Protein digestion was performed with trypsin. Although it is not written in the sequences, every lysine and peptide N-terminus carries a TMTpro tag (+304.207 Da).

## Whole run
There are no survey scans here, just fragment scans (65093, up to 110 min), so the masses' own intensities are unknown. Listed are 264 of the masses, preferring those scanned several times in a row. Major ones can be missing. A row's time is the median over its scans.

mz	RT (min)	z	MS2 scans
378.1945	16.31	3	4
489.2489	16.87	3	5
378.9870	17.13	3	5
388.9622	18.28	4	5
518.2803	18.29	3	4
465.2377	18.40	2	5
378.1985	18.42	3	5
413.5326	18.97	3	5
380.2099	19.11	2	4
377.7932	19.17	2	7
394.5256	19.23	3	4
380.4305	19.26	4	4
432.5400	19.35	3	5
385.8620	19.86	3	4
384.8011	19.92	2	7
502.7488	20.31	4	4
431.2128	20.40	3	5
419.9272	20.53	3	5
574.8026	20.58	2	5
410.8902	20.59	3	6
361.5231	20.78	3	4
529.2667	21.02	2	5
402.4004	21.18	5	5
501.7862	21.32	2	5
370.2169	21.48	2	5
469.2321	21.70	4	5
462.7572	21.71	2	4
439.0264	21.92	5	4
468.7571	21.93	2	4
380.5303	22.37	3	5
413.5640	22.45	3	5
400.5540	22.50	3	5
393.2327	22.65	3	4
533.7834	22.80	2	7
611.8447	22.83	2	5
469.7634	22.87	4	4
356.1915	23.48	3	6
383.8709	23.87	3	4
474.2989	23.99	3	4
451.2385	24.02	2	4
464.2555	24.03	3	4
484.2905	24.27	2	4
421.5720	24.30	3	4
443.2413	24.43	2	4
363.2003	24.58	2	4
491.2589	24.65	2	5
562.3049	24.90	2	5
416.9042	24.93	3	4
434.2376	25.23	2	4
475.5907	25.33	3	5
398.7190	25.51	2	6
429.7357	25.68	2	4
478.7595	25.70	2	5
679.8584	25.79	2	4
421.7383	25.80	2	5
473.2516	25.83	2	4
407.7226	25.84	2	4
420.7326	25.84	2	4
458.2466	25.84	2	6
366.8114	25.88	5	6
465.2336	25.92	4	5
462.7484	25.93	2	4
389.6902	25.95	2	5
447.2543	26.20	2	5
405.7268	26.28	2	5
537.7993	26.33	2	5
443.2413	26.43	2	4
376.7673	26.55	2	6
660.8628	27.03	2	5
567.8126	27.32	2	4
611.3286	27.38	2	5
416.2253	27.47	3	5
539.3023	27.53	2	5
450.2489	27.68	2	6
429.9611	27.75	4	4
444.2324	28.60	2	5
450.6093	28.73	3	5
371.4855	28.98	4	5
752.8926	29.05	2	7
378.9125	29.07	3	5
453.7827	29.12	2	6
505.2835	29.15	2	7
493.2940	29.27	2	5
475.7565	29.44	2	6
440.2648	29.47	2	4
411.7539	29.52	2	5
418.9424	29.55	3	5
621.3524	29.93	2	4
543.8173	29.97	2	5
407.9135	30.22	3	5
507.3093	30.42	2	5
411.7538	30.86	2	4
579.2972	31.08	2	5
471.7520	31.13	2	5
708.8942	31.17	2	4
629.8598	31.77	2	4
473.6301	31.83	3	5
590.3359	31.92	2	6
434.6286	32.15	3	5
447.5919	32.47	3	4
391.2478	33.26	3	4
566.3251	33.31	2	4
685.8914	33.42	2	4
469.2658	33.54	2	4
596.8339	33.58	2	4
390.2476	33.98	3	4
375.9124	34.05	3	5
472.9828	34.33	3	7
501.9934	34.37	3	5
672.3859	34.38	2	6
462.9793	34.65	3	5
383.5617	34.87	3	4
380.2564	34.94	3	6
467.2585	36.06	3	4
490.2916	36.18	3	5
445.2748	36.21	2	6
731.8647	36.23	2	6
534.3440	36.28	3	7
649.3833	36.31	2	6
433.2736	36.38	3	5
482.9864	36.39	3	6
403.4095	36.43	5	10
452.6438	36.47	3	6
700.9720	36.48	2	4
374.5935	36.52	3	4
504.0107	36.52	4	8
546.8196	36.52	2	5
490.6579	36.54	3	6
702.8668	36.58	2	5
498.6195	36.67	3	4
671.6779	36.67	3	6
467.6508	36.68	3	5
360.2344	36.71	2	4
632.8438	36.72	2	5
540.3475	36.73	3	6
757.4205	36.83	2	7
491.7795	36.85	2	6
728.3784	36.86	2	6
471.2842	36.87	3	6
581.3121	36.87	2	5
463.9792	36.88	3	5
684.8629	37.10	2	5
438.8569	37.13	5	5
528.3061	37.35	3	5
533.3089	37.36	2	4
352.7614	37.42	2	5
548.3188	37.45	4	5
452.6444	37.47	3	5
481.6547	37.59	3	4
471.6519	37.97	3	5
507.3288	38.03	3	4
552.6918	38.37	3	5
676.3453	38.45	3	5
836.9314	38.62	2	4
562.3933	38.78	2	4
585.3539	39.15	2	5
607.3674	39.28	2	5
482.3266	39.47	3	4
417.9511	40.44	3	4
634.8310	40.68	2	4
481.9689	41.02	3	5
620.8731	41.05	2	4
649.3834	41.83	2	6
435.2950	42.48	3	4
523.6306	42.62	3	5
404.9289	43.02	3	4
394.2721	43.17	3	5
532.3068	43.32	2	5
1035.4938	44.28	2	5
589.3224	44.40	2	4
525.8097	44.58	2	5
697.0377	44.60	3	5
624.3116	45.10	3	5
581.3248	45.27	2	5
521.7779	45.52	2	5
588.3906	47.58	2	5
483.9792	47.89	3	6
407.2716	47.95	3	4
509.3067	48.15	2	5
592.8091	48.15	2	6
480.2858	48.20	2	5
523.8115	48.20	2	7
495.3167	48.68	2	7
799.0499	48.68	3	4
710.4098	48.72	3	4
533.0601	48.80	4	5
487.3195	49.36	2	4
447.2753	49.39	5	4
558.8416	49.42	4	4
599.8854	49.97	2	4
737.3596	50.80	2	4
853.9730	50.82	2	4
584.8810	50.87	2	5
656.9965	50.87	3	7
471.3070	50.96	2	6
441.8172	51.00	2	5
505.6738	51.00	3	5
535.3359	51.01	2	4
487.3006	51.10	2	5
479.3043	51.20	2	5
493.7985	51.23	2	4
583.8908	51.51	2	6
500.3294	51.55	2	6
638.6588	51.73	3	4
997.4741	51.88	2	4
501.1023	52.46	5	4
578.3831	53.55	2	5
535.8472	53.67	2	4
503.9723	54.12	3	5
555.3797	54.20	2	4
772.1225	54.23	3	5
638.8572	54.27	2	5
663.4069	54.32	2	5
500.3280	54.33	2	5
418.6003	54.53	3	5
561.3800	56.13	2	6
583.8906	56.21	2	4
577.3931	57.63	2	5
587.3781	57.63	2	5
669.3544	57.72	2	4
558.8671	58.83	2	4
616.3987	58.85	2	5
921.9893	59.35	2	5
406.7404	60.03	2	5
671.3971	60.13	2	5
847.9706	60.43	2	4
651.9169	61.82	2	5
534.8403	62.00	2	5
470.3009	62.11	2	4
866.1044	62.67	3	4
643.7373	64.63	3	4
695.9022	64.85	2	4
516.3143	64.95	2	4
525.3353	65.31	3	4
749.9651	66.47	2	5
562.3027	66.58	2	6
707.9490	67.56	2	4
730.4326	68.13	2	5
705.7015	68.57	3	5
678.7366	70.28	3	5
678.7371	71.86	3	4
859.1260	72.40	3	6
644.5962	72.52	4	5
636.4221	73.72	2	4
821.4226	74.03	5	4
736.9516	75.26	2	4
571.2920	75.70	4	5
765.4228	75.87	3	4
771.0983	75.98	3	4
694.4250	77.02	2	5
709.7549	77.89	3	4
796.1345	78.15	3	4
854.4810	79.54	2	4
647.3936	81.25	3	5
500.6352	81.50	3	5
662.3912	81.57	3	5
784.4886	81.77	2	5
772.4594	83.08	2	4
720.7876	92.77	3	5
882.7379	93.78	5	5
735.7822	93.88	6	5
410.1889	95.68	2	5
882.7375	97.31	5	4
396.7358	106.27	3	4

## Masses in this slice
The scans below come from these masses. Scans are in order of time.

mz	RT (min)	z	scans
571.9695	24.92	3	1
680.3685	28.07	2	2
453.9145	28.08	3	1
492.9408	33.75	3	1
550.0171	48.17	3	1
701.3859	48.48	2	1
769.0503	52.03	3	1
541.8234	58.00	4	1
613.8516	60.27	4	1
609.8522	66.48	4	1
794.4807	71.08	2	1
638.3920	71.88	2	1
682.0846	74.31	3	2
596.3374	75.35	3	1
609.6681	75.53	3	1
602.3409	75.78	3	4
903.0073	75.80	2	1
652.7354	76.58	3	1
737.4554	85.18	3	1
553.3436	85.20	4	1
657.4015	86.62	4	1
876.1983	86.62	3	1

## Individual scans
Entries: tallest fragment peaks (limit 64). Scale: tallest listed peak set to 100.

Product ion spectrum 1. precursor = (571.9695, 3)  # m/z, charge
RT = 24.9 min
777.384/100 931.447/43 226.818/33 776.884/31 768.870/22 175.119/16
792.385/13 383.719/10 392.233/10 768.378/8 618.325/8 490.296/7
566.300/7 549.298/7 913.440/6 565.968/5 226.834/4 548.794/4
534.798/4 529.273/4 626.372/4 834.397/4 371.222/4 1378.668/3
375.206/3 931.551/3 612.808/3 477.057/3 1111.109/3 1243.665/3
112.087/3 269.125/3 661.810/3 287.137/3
Ions assigned: 931.447 is y(9)+, 175.119 is y(1)+, 383.719 is b(4)-NH3++, 392.233 is b(4)++, 618.325 is y(6)+, 490.296 is b(2)+, 566.300 is parent-NH3+++, 913.440 is y(9)-H2O+, 565.968 is parent-H2O+++, 548.794 is b(7)++, 834.397 is y(8)+, 612.808 is y(11)++, 112.087 is Imm-R-NH3, 287.137 is y(2)-NH3+
ID: ANHRPSELSGGER
Estimated confidence: strong

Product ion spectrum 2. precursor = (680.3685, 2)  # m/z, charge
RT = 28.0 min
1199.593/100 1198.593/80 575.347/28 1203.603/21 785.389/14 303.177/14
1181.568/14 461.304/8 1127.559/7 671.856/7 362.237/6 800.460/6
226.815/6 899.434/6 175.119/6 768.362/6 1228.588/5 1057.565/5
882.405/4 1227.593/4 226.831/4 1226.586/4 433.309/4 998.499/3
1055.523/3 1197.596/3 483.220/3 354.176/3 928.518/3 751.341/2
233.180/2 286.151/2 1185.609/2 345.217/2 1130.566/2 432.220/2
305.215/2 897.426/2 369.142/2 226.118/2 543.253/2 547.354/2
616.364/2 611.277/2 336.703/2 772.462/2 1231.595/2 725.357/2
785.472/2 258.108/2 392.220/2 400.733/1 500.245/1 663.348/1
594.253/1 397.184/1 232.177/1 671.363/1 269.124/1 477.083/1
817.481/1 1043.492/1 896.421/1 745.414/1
Ions assigned: 575.347 is b(3)+, 785.389 is y(6)+, 303.177 is y(2)+, 461.304 is b(2)+, 671.856 is parent-NH3++, 362.237 is b(1)+, 800.460 is b(5)+, 899.434 is y(7)+, 175.119 is y(1)+, 768.362 is y(6)-NH3+, 1057.565 is b(7)+, 882.405 is y(7)-NH3+, 433.309 is a(2)+, 998.499 is y(8)+, 483.220 is int(PQQE), 354.176 is int(PQQ), 928.518 is b(6)+, 286.151 is y(2)-NH3+, 1185.609 is b(8)+, 432.220 is y(3)+, 305.215 is tag ion, 543.253 is y(4)-NH3+, 547.354 is a(3)+, 611.277 is int(PQQEQ), 772.462 is a(5)+, 671.363 is parent-H2O++
ID: GVNPQQEQR
Estimated confidence: very strong

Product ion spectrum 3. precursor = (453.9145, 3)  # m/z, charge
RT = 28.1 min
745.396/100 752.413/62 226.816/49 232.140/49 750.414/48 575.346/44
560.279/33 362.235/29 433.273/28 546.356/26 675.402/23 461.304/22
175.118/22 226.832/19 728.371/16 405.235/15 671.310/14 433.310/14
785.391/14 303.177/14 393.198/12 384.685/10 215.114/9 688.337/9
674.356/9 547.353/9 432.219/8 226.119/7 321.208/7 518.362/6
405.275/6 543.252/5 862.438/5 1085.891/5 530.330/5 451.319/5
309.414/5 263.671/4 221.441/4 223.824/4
Same neutral mass as scan 2, in a different charge state and at about the same time. The peaks in common include that scan's b(1)+, b(2)+, b(3)+, y(1)+, y(2)+, y(3)+ and y(6)+.
Ions assigned: 575.346 is b(3)+, 560.279 is y(4)+, 362.235 is b(1)+, 461.304 is b(2)+, 175.118 is y(1)+, 671.310 is y(5)-NH3+, 433.310 is a(2)+, 785.391 is y(6)+, 303.177 is y(2)+, 393.198 is y(6)++, 384.685 is y(6)-NH3++, 688.337 is y(5)+, 547.353 is a(3)+, 432.219 is y(3)+, 543.252 is y(4)-NH3+
ID: GVNPQQEQR
Estimated confidence: very strong

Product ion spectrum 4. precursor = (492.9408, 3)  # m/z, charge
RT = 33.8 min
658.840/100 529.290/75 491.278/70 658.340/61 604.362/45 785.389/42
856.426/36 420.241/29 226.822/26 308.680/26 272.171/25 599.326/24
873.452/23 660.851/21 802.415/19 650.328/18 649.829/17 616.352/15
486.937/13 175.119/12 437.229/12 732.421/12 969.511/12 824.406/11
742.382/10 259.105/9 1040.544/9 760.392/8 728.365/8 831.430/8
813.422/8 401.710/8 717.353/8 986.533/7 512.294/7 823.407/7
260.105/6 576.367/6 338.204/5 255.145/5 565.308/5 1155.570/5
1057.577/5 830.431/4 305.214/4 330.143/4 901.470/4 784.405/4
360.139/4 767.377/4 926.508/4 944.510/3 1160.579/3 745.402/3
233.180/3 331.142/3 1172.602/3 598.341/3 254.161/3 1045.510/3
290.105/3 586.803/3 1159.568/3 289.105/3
Ions assigned: 529.290 is y(10)++, 491.278 is b(2)+, 604.362 is b(3)+, 785.389 is y(7)-NH3+, 856.426 is y(8)-NH3+, 420.241 is b(1)+, 308.680 is y(5)++, 272.171 is y(2)+, 599.326 is y(5)-NH3+, 873.452 is y(8)+, 802.415 is y(7)+, 616.352 is y(5)+, 486.937 is parent-H2O+++, 175.119 is y(1)+, 437.229 is y(8)++, 732.421 is b(5)+, 969.511 is y(9)-NH3+, 1040.544 is y(10)-NH3+, 728.365 is y(6)-NH3+, 401.710 is y(7)++, 986.533 is y(9)+, 512.294 is y(4)-NH3+, 576.367 is a(3)+, 255.145 is y(2)-NH3+, 1057.577 is y(10)+, 305.214 is tag ion, 784.405 is y(7)-H2O+, 598.341 is y(5)-H2O+, 254.161 is y(2)-H2O+
ID: DALAGESTRPR
Estimated confidence: very strong

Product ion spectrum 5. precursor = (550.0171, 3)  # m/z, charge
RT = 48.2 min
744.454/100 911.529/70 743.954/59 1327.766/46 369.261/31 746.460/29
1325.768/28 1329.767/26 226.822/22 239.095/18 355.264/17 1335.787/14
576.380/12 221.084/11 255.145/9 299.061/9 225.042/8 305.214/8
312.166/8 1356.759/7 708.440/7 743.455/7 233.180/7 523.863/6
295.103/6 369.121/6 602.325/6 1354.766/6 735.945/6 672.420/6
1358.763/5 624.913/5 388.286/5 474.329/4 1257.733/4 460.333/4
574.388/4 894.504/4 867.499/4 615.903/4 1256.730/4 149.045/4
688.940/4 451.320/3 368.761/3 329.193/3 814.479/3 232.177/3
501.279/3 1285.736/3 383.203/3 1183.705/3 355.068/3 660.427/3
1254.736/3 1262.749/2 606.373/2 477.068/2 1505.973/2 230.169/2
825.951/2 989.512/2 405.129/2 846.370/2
Ions assigned: 911.529 is y(9)+, 369.261 is b(1)++, 255.145 is y(2)-NH3+, 305.214 is tag ion, 312.166 is y(3)-NH3+, 523.863 is b(4)++, 602.325 is y(6)+, 624.913 is b(6)++, 474.329 is b(3)++, 574.388 is b(5)++, 894.504 is y(9)-NH3+, 615.903 is b(6)-H2O++, 688.940 is b(8)++, 329.193 is y(3)+, 814.479 is y(8)+, 501.279 is y(5)+, 383.203 is y(4)-NH3+, 660.427 is b(7)++
ID: KPLVTTAGPR
Estimated confidence: very strong

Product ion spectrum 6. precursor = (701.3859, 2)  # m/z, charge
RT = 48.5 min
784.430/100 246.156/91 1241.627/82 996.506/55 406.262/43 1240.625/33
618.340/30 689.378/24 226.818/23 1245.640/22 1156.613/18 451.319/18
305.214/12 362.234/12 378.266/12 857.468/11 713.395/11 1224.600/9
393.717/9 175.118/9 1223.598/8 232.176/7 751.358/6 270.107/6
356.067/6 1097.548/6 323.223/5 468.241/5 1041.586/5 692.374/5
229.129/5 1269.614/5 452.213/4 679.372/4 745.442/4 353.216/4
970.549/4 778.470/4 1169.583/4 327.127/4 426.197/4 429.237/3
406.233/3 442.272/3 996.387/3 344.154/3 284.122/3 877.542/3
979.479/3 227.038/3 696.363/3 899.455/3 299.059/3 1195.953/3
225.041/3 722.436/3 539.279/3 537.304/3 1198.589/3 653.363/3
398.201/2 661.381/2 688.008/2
Ions assigned: 784.430 is y(8)+, 246.156 is y(2)+, 996.506 is y(10)+, 406.262 is b(1)+, 618.340 is b(3)+, 689.378 is b(4)+, 1156.613 is b(9)+, 305.214 is tag ion, 378.266 is a(1)+, 857.468 is b(6)+, 713.395 is y(7)+, 175.118 is y(1)+, 468.241 is int(PALAD), 1041.586 is b(8)+, 692.374 is parent-H2O++, 229.129 is y(2)-NH3+, 452.213 is int(PDAPA), 353.216 is int(APAL), 970.549 is b(7)+, 344.154 is y(3)-NH3+, 284.122 is int(PDA), 979.479 is y(10)-NH3+, 696.363 is y(7)-NH3+, 899.455 is y(9)+, 539.279 is int(PALADA), 661.381 is a(4)+
ID: TPDAPALADAR
Estimated confidence: very strong

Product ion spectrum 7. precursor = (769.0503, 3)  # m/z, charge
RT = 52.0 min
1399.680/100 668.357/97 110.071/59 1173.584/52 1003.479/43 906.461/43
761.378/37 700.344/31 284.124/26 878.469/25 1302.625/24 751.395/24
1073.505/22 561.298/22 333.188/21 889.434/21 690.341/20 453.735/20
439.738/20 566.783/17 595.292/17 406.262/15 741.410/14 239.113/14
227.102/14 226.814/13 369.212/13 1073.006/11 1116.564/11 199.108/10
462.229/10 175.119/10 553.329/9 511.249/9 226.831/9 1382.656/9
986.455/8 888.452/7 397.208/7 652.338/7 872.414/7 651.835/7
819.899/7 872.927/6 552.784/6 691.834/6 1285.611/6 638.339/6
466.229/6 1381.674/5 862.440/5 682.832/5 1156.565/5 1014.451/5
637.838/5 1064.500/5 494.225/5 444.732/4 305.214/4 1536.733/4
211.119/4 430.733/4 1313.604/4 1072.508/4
Ions assigned: 1399.680 is y(13)+, 668.357 is b(3)+, 110.071 is Imm-H, 1173.584 is y(11)+, 1003.479 is y(9)+, 906.461 is b(5)+, 761.378 is y(7)+, 700.344 is y(13)++, 284.124 is int(PEG), 878.469 is a(5)+, 1302.625 is y(12)+, 751.395 is b(4)-H2O+, 561.298 is y(5)+, 333.188 is y(3)+, 889.434 is y(8)+, 690.341 is y(6)+, 453.735 is b(5)++, 566.783 is b(7)++, 595.292 is b(8)++, 406.262 is b(1)+, 239.113 is int(TH), 227.102 is int(PE), 1116.564 is y(10)+, 199.108 is int(PE-CO), 462.229 is y(4)+, 175.119 is y(1)+, 553.329 is b(2)+, 511.249 is int(PEGLN), 1382.656 is y(13)-NH3+, 986.455 is y(9)-NH3+, 888.452 is b(5)-H2O+, 397.208 is int(PEGL), 652.338 is b(9)++ isotope, 872.414 is y(8)-NH3+, 651.835 is b(9)++, 872.927 is b(13)++, 691.834 is y(13)-NH3++, 1285.611 is y(12)-NH3+, 1381.674 is y(13)-H2O+, 1156.565 is y(11)-NH3+, 444.732 is b(5)-H2O++, 305.214 is tag ion, 1536.733 is y(14)+, 211.119 is int(TH-CO)
ID: TFDTHPEGLNQAEVESAR
Estimated confidence: very strong

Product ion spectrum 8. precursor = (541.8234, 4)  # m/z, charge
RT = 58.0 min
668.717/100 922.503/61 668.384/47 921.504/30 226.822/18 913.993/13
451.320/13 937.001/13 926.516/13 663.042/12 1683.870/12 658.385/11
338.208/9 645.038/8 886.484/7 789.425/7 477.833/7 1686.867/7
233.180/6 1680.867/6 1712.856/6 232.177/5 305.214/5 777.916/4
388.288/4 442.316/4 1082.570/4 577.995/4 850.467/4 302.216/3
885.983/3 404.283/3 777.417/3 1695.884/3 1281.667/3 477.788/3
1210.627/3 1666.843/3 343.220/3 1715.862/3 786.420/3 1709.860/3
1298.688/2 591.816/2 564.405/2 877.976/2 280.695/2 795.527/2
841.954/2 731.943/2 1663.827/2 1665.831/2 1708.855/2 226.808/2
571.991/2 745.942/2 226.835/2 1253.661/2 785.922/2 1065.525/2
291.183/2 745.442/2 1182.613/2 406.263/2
Ions assigned: 451.320 is y(1)+, 658.385 is b(3)-NH3+, 338.208 is b(3)++, 789.425 is b(4)-NH3+, 477.833 is y(3)++, 305.214 is tag ion, 442.316 is y(2)++, 1082.570 is b(6)+, 404.283 is b(1)+, 1281.667 is b(8)+, 1210.627 is b(7)+, 280.695 is b(2)++, 571.991 is b(9)+++, 745.942 is y(7)++ isotope, 1253.661 is a(8)+, 1065.525 is b(6)-NH3+, 745.442 is y(7)++
ID: VRDMFEQAKK
Estimated confidence: strong

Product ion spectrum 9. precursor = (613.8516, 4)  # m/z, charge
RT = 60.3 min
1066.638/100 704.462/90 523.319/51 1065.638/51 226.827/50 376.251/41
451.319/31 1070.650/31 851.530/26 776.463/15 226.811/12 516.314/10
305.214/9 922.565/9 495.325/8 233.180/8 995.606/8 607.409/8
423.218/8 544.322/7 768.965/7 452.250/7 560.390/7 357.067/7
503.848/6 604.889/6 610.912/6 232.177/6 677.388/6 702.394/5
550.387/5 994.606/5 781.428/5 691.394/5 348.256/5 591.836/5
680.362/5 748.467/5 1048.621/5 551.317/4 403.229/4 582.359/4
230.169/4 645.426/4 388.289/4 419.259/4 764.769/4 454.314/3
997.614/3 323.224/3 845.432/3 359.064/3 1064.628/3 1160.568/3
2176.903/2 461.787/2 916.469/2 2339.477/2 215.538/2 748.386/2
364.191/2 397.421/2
Ions assigned: 305.214 is tag ion, 423.218 is y(8)++, 544.322 is y(5)+, 768.965 is b(10)++, 560.390 is b(5)++, 503.848 is b(4)++, 610.912 is b(6)++, 781.428 is y(8)-CH4SO+, 645.426 is b(7)-H2O++, 454.314 is b(3)++, 845.432 is y(8)+, 916.469 is y(9)+, 748.386 is y(7)+
ID: KIGVLTSGGDAPGM(ox)NAAIR
Estimated confidence: strong

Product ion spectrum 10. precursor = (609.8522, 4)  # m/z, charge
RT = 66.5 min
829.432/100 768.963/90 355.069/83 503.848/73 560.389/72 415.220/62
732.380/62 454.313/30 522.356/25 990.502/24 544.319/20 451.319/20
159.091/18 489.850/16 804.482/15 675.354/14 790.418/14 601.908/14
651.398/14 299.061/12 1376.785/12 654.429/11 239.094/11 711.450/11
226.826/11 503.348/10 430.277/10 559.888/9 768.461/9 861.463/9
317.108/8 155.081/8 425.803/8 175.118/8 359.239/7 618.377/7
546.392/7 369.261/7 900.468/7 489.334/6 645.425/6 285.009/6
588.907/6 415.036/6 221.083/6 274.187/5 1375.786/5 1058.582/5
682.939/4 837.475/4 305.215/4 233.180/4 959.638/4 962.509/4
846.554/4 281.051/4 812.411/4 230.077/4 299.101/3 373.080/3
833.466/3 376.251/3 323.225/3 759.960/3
Compared with scan 9, this peptide measures about 16.00 Da lighter. Shared peaks include that scan's b(3)++, b(4)++, b(5)++, b(10)++ and y(5)+. Shifted by that mass, divided by the ion's charge: scan 9's y(7)+ to 732.380, y(8)+ to 829.432, y(8)++ to 415.220, y(9)+ to 900.468.
Ions assigned: 829.432 is y(8)+, 768.963 is b(10)++, 503.848 is b(4)++, 560.389 is b(5)++, 415.220 is y(8)++, 732.380 is y(7)+, 454.313 is b(3)++, 544.319 is y(5)+, 804.482 is b(11)++, 675.354 is y(6)+, 601.908 is b(6)-H2O++, 654.429 is b(7)++, 711.450 is b(9)++, 430.277 is y(4)+, 317.108 is int(SGGD), 155.081 is int(PG), 425.803 is b(2)++, 175.118 is y(1)+, 359.239 is y(3)+, 369.261 is b(1)++, 900.468 is y(9)+, 645.425 is b(7)-H2O++, 682.939 is b(8)++, 305.215 is tag ion, 812.411 is y(8)-NH3+, 230.077 is int(GGD), 759.960 is b(10)-H2O++
ID: KIGVLTSGGDAPGMNAAIR
Estimated confidence: very strong
Likely co-fragmented peptide: ALEGDAEWEAK/3 at m/z 609.66, with 451.319 is y(1)+, 489.334 is b(2)+, 522.356 is y(2)+, 618.377 is b(3)+, 651.398 is y(3)+, 837.475 is y(4)+, 861.463 is b(6)+, 990.502 is b(7)+

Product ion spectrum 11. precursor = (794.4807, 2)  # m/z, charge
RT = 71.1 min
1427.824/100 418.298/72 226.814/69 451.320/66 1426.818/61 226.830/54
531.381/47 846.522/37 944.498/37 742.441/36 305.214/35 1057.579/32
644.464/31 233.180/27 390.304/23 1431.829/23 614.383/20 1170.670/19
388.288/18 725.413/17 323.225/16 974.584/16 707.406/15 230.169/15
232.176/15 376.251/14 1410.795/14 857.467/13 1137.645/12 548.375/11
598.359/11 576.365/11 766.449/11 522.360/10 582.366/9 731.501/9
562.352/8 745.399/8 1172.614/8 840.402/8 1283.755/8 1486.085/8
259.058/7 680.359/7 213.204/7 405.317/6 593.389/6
Ions assigned: 418.298 is b(1)+, 451.320 is y(1)+, 531.381 is b(2)+, 846.522 is b(5)+, 944.498 is y(5)+, 742.441 is y(3)+, 305.214 is tag ion, 1057.579 is y(6)+, 644.464 is b(3)+, 390.304 is a(1)+, 614.383 is y(2)+, 1170.670 is y(7)+, 725.413 is y(3)-NH3+, 974.584 is b(6)+, 857.467 is y(4)+, 1137.645 is b(7)+, 731.501 is b(4)+
ID: LILSN(deam)QYK
Estimated confidence: very strong

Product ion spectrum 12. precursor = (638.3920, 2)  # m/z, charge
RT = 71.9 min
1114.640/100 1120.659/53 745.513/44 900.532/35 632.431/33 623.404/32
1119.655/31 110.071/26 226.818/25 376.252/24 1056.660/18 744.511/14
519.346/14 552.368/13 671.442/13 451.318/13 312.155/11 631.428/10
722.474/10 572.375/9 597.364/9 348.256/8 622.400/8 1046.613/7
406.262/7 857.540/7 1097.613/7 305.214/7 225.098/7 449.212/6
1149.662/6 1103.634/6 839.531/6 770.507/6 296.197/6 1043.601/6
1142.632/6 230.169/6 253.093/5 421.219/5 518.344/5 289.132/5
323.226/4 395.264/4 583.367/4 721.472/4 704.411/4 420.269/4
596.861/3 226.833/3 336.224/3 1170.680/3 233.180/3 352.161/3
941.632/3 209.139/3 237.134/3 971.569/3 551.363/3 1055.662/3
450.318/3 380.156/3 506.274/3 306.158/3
Ions assigned: 900.532 is y(8)+, 376.252 is b(1)+, 671.442 is b(4)+, 572.375 is b(3)+, 348.256 is a(1)+, 857.540 is b(6)+, 305.214 is tag ion, 839.531 is b(6)-H2O+, 770.507 is b(5)+, 289.132 is y(2)-NH3+, 704.411 is y(6)+, 506.274 is y(4)+, 306.158 is y(2)+
ID: APVVVSIMR
Estimated confidence: very strong
Likely co-fragmented peptide: TILLPVDHVATK/3 at m/z 639.07, with 451.318 is y(1)+, 519.346 is b(2)+, 552.368 is y(2)+, 623.404 is y(3)+, 632.431 is b(3)+, 722.474 is y(4)+, 745.513 is b(4)+, 941.632 is b(6)+, 1056.660 is b(7)+, 1170.680 is y(8)+

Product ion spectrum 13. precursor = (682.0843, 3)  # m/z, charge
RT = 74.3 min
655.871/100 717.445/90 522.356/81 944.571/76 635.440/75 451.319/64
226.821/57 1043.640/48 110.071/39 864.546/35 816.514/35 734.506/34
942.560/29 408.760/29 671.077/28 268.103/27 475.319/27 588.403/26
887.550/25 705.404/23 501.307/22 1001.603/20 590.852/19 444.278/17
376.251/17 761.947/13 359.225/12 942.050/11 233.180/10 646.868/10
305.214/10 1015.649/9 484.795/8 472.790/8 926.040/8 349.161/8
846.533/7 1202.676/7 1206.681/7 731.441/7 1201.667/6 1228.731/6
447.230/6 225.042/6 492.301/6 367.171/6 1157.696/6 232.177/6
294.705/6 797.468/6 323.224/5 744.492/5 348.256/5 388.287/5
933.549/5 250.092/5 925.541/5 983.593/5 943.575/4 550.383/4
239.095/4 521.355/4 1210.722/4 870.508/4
Ions assigned: -
ID: no reliable match

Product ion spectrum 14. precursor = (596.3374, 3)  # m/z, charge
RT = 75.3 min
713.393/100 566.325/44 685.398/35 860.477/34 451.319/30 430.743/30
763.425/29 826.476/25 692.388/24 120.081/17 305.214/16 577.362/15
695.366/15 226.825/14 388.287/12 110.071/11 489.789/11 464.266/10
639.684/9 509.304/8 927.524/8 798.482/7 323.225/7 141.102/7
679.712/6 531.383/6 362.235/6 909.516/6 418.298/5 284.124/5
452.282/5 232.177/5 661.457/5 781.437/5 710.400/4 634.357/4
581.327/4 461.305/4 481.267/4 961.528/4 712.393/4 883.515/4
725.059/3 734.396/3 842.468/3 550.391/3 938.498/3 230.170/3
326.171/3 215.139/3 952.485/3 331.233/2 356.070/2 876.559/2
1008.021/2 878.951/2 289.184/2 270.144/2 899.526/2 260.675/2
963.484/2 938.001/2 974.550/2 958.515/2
Ions assigned: -
ID: no reliable match

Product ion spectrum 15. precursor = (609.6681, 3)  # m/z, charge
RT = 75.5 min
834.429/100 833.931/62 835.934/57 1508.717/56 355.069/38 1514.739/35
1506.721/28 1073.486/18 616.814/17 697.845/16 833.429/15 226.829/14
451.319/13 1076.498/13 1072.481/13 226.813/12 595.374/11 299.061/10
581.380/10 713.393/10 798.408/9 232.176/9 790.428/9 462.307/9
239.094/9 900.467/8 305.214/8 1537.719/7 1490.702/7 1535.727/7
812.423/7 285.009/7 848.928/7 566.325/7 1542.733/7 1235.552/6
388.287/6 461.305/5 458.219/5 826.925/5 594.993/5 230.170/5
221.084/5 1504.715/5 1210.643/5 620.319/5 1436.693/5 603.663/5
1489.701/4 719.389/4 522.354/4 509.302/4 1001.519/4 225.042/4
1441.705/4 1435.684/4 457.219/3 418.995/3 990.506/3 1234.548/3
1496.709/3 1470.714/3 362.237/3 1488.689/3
Ions assigned: 451.319 is y(1)+, 595.374 is y(3)+, 713.393 is b(4)+, 900.467 is y(6)+, 305.214 is tag ion, 566.325 is b(3)+, 603.663 is parent-H2O+++, 509.302 is b(2)+, 1001.519 is y(7)+, 362.237 is b(1)+
ID: GFGFITPADGSK with a sodium ion in place of a proton (+21.982 Da) (unlocalised)
Estimated confidence: weak

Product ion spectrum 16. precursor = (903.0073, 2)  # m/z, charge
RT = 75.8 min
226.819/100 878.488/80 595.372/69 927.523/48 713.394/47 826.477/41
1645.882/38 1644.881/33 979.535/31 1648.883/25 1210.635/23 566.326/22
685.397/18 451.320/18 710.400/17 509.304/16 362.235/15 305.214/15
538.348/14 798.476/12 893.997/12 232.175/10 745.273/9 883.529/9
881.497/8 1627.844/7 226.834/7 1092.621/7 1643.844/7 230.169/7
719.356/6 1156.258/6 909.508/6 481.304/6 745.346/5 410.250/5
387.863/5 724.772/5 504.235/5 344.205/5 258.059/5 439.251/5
Ions assigned: 878.488 is y(6)+, 595.372 is y(3)+, 927.523 is b(6)+, 713.394 is b(4)+, 826.477 is b(5)+, 979.535 is y(7)+, 1210.635 is b(9)+, 566.326 is b(3)+, 685.397 is a(4)+, 451.320 is y(1)+, 710.400 is y(4)+, 509.304 is b(2)+, 362.235 is b(1)+, 305.214 is tag ion, 538.348 is y(2)+, 798.476 is a(5)+, 893.997 is parent-H2O++, 1092.621 is y(8)+, 909.508 is b(6)-H2O+, 481.304 is a(2)+
ID: GFGFITPADGSK
Estimated confidence: very strong

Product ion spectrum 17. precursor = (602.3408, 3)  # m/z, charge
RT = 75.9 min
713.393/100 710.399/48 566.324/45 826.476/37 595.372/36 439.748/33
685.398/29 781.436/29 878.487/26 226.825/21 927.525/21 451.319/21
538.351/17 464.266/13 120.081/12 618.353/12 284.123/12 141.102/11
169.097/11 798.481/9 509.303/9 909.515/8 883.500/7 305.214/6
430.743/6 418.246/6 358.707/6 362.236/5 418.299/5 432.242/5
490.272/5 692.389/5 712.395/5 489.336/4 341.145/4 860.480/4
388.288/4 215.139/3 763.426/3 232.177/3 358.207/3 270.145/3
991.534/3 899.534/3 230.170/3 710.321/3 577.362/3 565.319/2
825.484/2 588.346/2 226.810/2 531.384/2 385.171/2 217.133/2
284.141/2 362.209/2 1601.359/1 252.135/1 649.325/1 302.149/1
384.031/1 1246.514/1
The same neutral mass as scan 16, at another charge and at about the same time. The peaks in common include scan 16's b(4)+, b(5)+, b(6)+, y(1)+, y(2)+, y(3)+, y(4)+ and y(6)+.
Ions assigned: 713.393 is b(4)+, 710.399 is y(4)+, 566.324 is b(3)+, 826.476 is b(5)+, 595.372 is y(3)+, 439.748 is y(6)++, 685.398 is a(4)+, 781.436 is y(5)+, 878.487 is y(6)+, 927.525 is b(6)+, 451.319 is y(1)+, 538.351 is y(2)+, 120.081 is Imm-F, 284.123 is int(PAD), 141.102 is int(PA-CO), 169.097 is int(PA), 798.481 is a(5)+, 509.303 is b(2)+, 909.515 is b(6)-H2O+, 305.214 is tag ion, 430.743 is y(6)-H2O++, 362.236 is b(1)+, 490.272 is y(7)++, 692.389 is y(4)-H2O+, 341.145 is int(PADG), 860.480 is y(6)-H2O+, 215.139 is int(IT), 763.426 is y(5)-H2O+, 270.145 is int(TPA), 899.534 is a(6)+, 577.362 is y(3)-H2O+, 385.171 is int(TPAD), 362.209 is int(FIT), 252.135 is int(TPA-H2O)
ID: GFGFITPADGSK
Estimated confidence: very strong

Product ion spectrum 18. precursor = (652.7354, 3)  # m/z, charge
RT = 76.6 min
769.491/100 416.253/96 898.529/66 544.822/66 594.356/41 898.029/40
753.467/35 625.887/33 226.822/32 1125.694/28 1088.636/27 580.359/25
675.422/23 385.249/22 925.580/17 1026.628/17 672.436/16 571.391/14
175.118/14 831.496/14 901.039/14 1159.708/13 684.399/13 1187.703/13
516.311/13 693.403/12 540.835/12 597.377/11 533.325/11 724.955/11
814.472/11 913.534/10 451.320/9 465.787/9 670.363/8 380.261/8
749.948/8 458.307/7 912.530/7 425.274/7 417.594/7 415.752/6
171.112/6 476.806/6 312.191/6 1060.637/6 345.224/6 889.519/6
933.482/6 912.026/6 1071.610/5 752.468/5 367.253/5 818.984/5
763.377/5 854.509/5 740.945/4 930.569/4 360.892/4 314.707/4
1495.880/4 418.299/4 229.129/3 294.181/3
Ions assigned: 769.491 is y(7)+, 416.253 is b(5)++, 544.822 is b(8)++, 594.356 is b(9)++, 1125.694 is y(11)+, 1088.636 is b(8)+, 385.249 is y(7)++, 925.580 is y(9)+, 1026.628 is y(10)+, 672.436 is y(6)+, 571.391 is y(5)+, 175.118 is y(1)+, 831.496 is b(5)+, 1159.708 is a(9)+, 684.399 is b(11)-H2O++, 1187.703 is b(9)+, 516.311 is b(7)++, 693.403 is b(11)++, 814.472 is b(5)-NH3+, 913.534 is b(6)-NH3+, 465.787 is b(6)++, 749.948 is b(12)++, 458.307 is y(4)+, 425.274 is int(PTLL), 171.112 is int(VA), 312.191 is int(PTL), 1060.637 is a(8)+, 345.224 is y(3)+, 1071.610 is b(8)-NH3+, 752.468 is y(7)-NH3+, 740.945 is b(12)-H2O++, 930.569 is b(6)+, 314.707 is b(3)-NH3++, 1495.880 is y(15)+, 229.129 is y(2)-NH3+, 294.181 is int(PTL-H2O)
ID: RLAADVTGVPTLLVAR
Estimated confidence: very strong

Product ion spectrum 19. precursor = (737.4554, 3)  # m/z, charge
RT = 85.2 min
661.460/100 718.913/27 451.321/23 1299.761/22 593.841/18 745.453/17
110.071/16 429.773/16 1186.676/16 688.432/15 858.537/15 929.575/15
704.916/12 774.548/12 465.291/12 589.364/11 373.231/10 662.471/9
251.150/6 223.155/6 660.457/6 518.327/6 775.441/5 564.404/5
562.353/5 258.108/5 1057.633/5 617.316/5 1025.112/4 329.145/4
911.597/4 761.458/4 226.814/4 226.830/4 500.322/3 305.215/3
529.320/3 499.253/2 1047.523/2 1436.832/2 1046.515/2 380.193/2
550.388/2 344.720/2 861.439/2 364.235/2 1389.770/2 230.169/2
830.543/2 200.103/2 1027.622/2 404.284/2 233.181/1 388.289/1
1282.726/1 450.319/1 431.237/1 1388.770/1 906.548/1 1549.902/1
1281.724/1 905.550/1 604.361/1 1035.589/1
Ions assigned: 661.460 is y(3)+, 718.913 is b(12)++, 451.321 is y(1)+, 1299.761 is b(11)+, 745.453 is b(6)+, 110.071 is Imm-H, 1186.676 is b(10)+, 688.432 is b(5)+, 858.537 is b(7)+, 929.575 is b(8)+, 774.548 is y(4)+, 589.364 is b(4)+, 251.150 is int(LH), 223.155 is int(LH-CO), 518.327 is b(3)+, 564.404 is y(2)+, 258.108 is int(QE), 1057.633 is b(9)+, 329.145 is int(AQE), 911.597 is y(5)+, 305.215 is tag ion, 1436.832 is b(12)+, 380.193 is int(ELH), 364.235 is int(LHI), 830.543 is a(7)+, 200.103 is int(AQ), 1282.726 is b(11)-NH3+, 1549.902 is b(13)+
ID: GGVAVGLAQELHIPIK
Estimated confidence: very strong
Likely co-fragmented peptide: VSAVLMEQGQMIWQQR/3 at m/z 736.72, with 431.237 is y(3)+, 562.353 is b(3)+, 617.316 is y(4)+, 861.439 is y(6)+, 905.550 is b(6)+, 1046.515 is y(8)+

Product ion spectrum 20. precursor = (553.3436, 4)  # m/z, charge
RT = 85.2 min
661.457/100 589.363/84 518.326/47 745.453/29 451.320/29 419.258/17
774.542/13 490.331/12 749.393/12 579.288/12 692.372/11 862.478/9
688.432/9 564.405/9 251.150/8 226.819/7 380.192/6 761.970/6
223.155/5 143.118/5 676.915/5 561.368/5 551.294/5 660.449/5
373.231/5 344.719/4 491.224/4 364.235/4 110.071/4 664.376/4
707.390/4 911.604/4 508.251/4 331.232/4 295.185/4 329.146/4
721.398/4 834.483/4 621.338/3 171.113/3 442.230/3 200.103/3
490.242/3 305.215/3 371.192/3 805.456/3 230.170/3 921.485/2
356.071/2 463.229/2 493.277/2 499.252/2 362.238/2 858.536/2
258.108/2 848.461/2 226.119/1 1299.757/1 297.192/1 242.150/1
The same neutral mass as scan 19, at another charge and at about the same time. Shared peaks include scan 19's b(6)+, b(7)+, b(11)+, y(1)+, y(2)+, y(3)+, y(4)+ and y(5)+.
Ions assigned: 661.457 is y(3)+, 589.363 is b(4)+, 518.326 is b(3)+, 745.453 is b(6)+, 451.320 is y(1)+, 419.258 is b(2)+, 774.542 is y(4)+, 490.331 is a(3)+, 688.432 is b(5)+, 564.405 is y(2)+, 251.150 is int(LH), 380.192 is int(ELH), 761.970 is y(11)++, 223.155 is int(LH-CO), 143.118 is int(VA-CO), 676.915 is y(9)++, 561.368 is a(4)+, 364.235 is int(LHI), 110.071 is Imm-H, 911.604 is y(5)+, 508.251 is int(QELH), 331.232 is y(3)++, 329.146 is int(AQE), 171.113 is int(VA), 442.230 is int(LAQE), 200.103 is int(AQ), 305.215 is tag ion, 371.192 is int(QEL), 493.277 is int(ELHI), 362.238 is b(1)+, 858.536 is b(7)+, 258.108 is int(QE), 1299.757 is b(11)+, 242.150 is int(GLA)
ID: GGVAVGLAQELHIPIK
Estimated confidence: very strong

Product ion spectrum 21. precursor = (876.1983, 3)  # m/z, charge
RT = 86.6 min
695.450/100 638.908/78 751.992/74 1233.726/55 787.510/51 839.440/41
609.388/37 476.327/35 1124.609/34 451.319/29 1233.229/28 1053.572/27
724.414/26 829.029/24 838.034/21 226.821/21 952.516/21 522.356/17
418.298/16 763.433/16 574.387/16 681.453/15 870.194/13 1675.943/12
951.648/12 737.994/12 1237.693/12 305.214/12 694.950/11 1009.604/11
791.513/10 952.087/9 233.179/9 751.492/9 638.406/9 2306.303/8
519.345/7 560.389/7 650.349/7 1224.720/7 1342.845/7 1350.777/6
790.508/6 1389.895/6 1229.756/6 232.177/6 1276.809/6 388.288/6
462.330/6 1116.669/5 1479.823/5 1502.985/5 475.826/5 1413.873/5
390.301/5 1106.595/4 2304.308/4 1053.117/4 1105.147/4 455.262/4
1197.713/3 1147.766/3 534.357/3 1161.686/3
Ions assigned: 695.450 is b(7)++, 638.908 is b(6)++, 751.992 is b(8)++, 787.510 is b(9)++, 839.440 is y(5)+, 609.388 is y(3)+, 476.327 is b(3)++, 1124.609 is y(8)+, 451.319 is y(1)+, 1053.572 is y(7)+, 724.414 is y(4)+, 829.029 is b(10)-H2O++, 838.034 is b(10)++, 952.516 is y(6)+, 522.356 is y(2)+, 418.298 is b(1)+, 574.387 is b(5)++, 870.194 is parent-H2O+++, 1675.943 is y(13)+, 951.648 is b(3)+, 1237.693 is y(9)+, 305.214 is tag ion, 1009.604 is b(13)++, 952.087 is b(12)++, 519.345 is b(2)+, 1350.777 is y(10)+, 1389.895 is b(7)+, 1276.809 is b(6)+, 1479.823 is y(11)+, 1502.985 is b(8)+, 390.301 is a(1)+, 1106.595 is y(8)-H2O+, 1053.117 is b(14)++, 1105.147 is y(15)++, 1147.766 is b(5)+, 534.357 is int(TK)
ID: LTKPVELIATLDDSAK
Estimated confidence: very strong

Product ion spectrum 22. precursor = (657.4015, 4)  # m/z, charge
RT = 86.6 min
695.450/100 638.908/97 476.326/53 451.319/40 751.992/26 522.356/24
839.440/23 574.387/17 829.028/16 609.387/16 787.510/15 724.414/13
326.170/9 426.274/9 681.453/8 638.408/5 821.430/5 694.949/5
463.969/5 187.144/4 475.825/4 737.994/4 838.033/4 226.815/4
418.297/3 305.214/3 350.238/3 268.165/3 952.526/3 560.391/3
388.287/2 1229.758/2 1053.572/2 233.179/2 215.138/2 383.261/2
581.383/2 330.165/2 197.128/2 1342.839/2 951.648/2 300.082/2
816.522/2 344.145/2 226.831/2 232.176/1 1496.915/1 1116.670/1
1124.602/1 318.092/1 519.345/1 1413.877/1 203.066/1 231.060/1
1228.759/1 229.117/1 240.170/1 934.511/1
The same neutral mass as scan 21, at another charge and at about the same time. Shared peaks include scan 21's y(1)+, y(2)+, y(3)+, y(4)+, y(5)+, y(6)+, y(7)+ and y(8)+.
Ions assigned: 695.450 is b(7)++, 638.908 is b(6)++, 476.326 is b(3)++, 451.319 is y(1)+, 751.992 is b(8)++, 522.356 is y(2)+, 839.440 is y(5)+, 574.387 is b(5)++, 829.028 is b(10)-H2O++, 609.387 is y(3)+, 787.510 is b(9)++, 724.414 is y(4)+, 326.170 is int(PVE), 821.430 is y(5)-H2O+, 187.144 is int(TL-CO), 838.033 is b(10)++, 418.297 is b(1)+, 305.214 is tag ion, 952.526 is y(6)+, 1053.572 is y(7)+, 215.138 is int(TL), 330.165 is int(TLD), 197.128 is int(PV), 951.648 is b(3)+, 300.082 is int(DDS-H2O), 344.145 is int(LDD), 1124.602 is y(8)+, 318.092 is int(DDS), 519.345 is b(2)+, 203.066 is int(DS), 231.060 is int(DD), 229.117 is int(VE), 934.511 is y(6)-H2O+
ID: LTKPVELIATLDDSAK
Estimated confidence: very strong

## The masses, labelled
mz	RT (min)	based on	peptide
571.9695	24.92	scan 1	ANHRPSELSGGER
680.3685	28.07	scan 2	GVNPQQEQR
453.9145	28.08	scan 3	GVNPQQEQR
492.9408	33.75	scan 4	DALAGESTRPR
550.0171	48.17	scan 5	KPLVTTAGPR
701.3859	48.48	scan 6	TPDAPALADAR
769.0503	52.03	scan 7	TFDTHPEGLNQAEVESAR
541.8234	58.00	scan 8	VRDMFEQAKK
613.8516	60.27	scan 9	KIGVLTSGGDAPGM(ox)NAAIR
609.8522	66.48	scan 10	KIGVLTSGGDAPGMNAAIR
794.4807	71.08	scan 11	LILSN(deam)QYK
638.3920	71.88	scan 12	APVVVSIMR
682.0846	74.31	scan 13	unlabelled
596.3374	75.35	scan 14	unlabelled
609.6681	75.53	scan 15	GFGFITPADGSK + a sodium ion in place of a proton (+21.982 Da) (site open) (only a guess)
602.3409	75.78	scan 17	GFGFITPADGSK
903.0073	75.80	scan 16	GFGFITPADGSK
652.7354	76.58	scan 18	RLAADVTGVPTLLVAR
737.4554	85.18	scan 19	GGVAVGLAQELHIPIK
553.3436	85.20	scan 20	GGVAVGLAQELHIPIK
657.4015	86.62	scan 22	LTKPVELIATLDDSAK
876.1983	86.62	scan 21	LTKPVELIATLDDSAK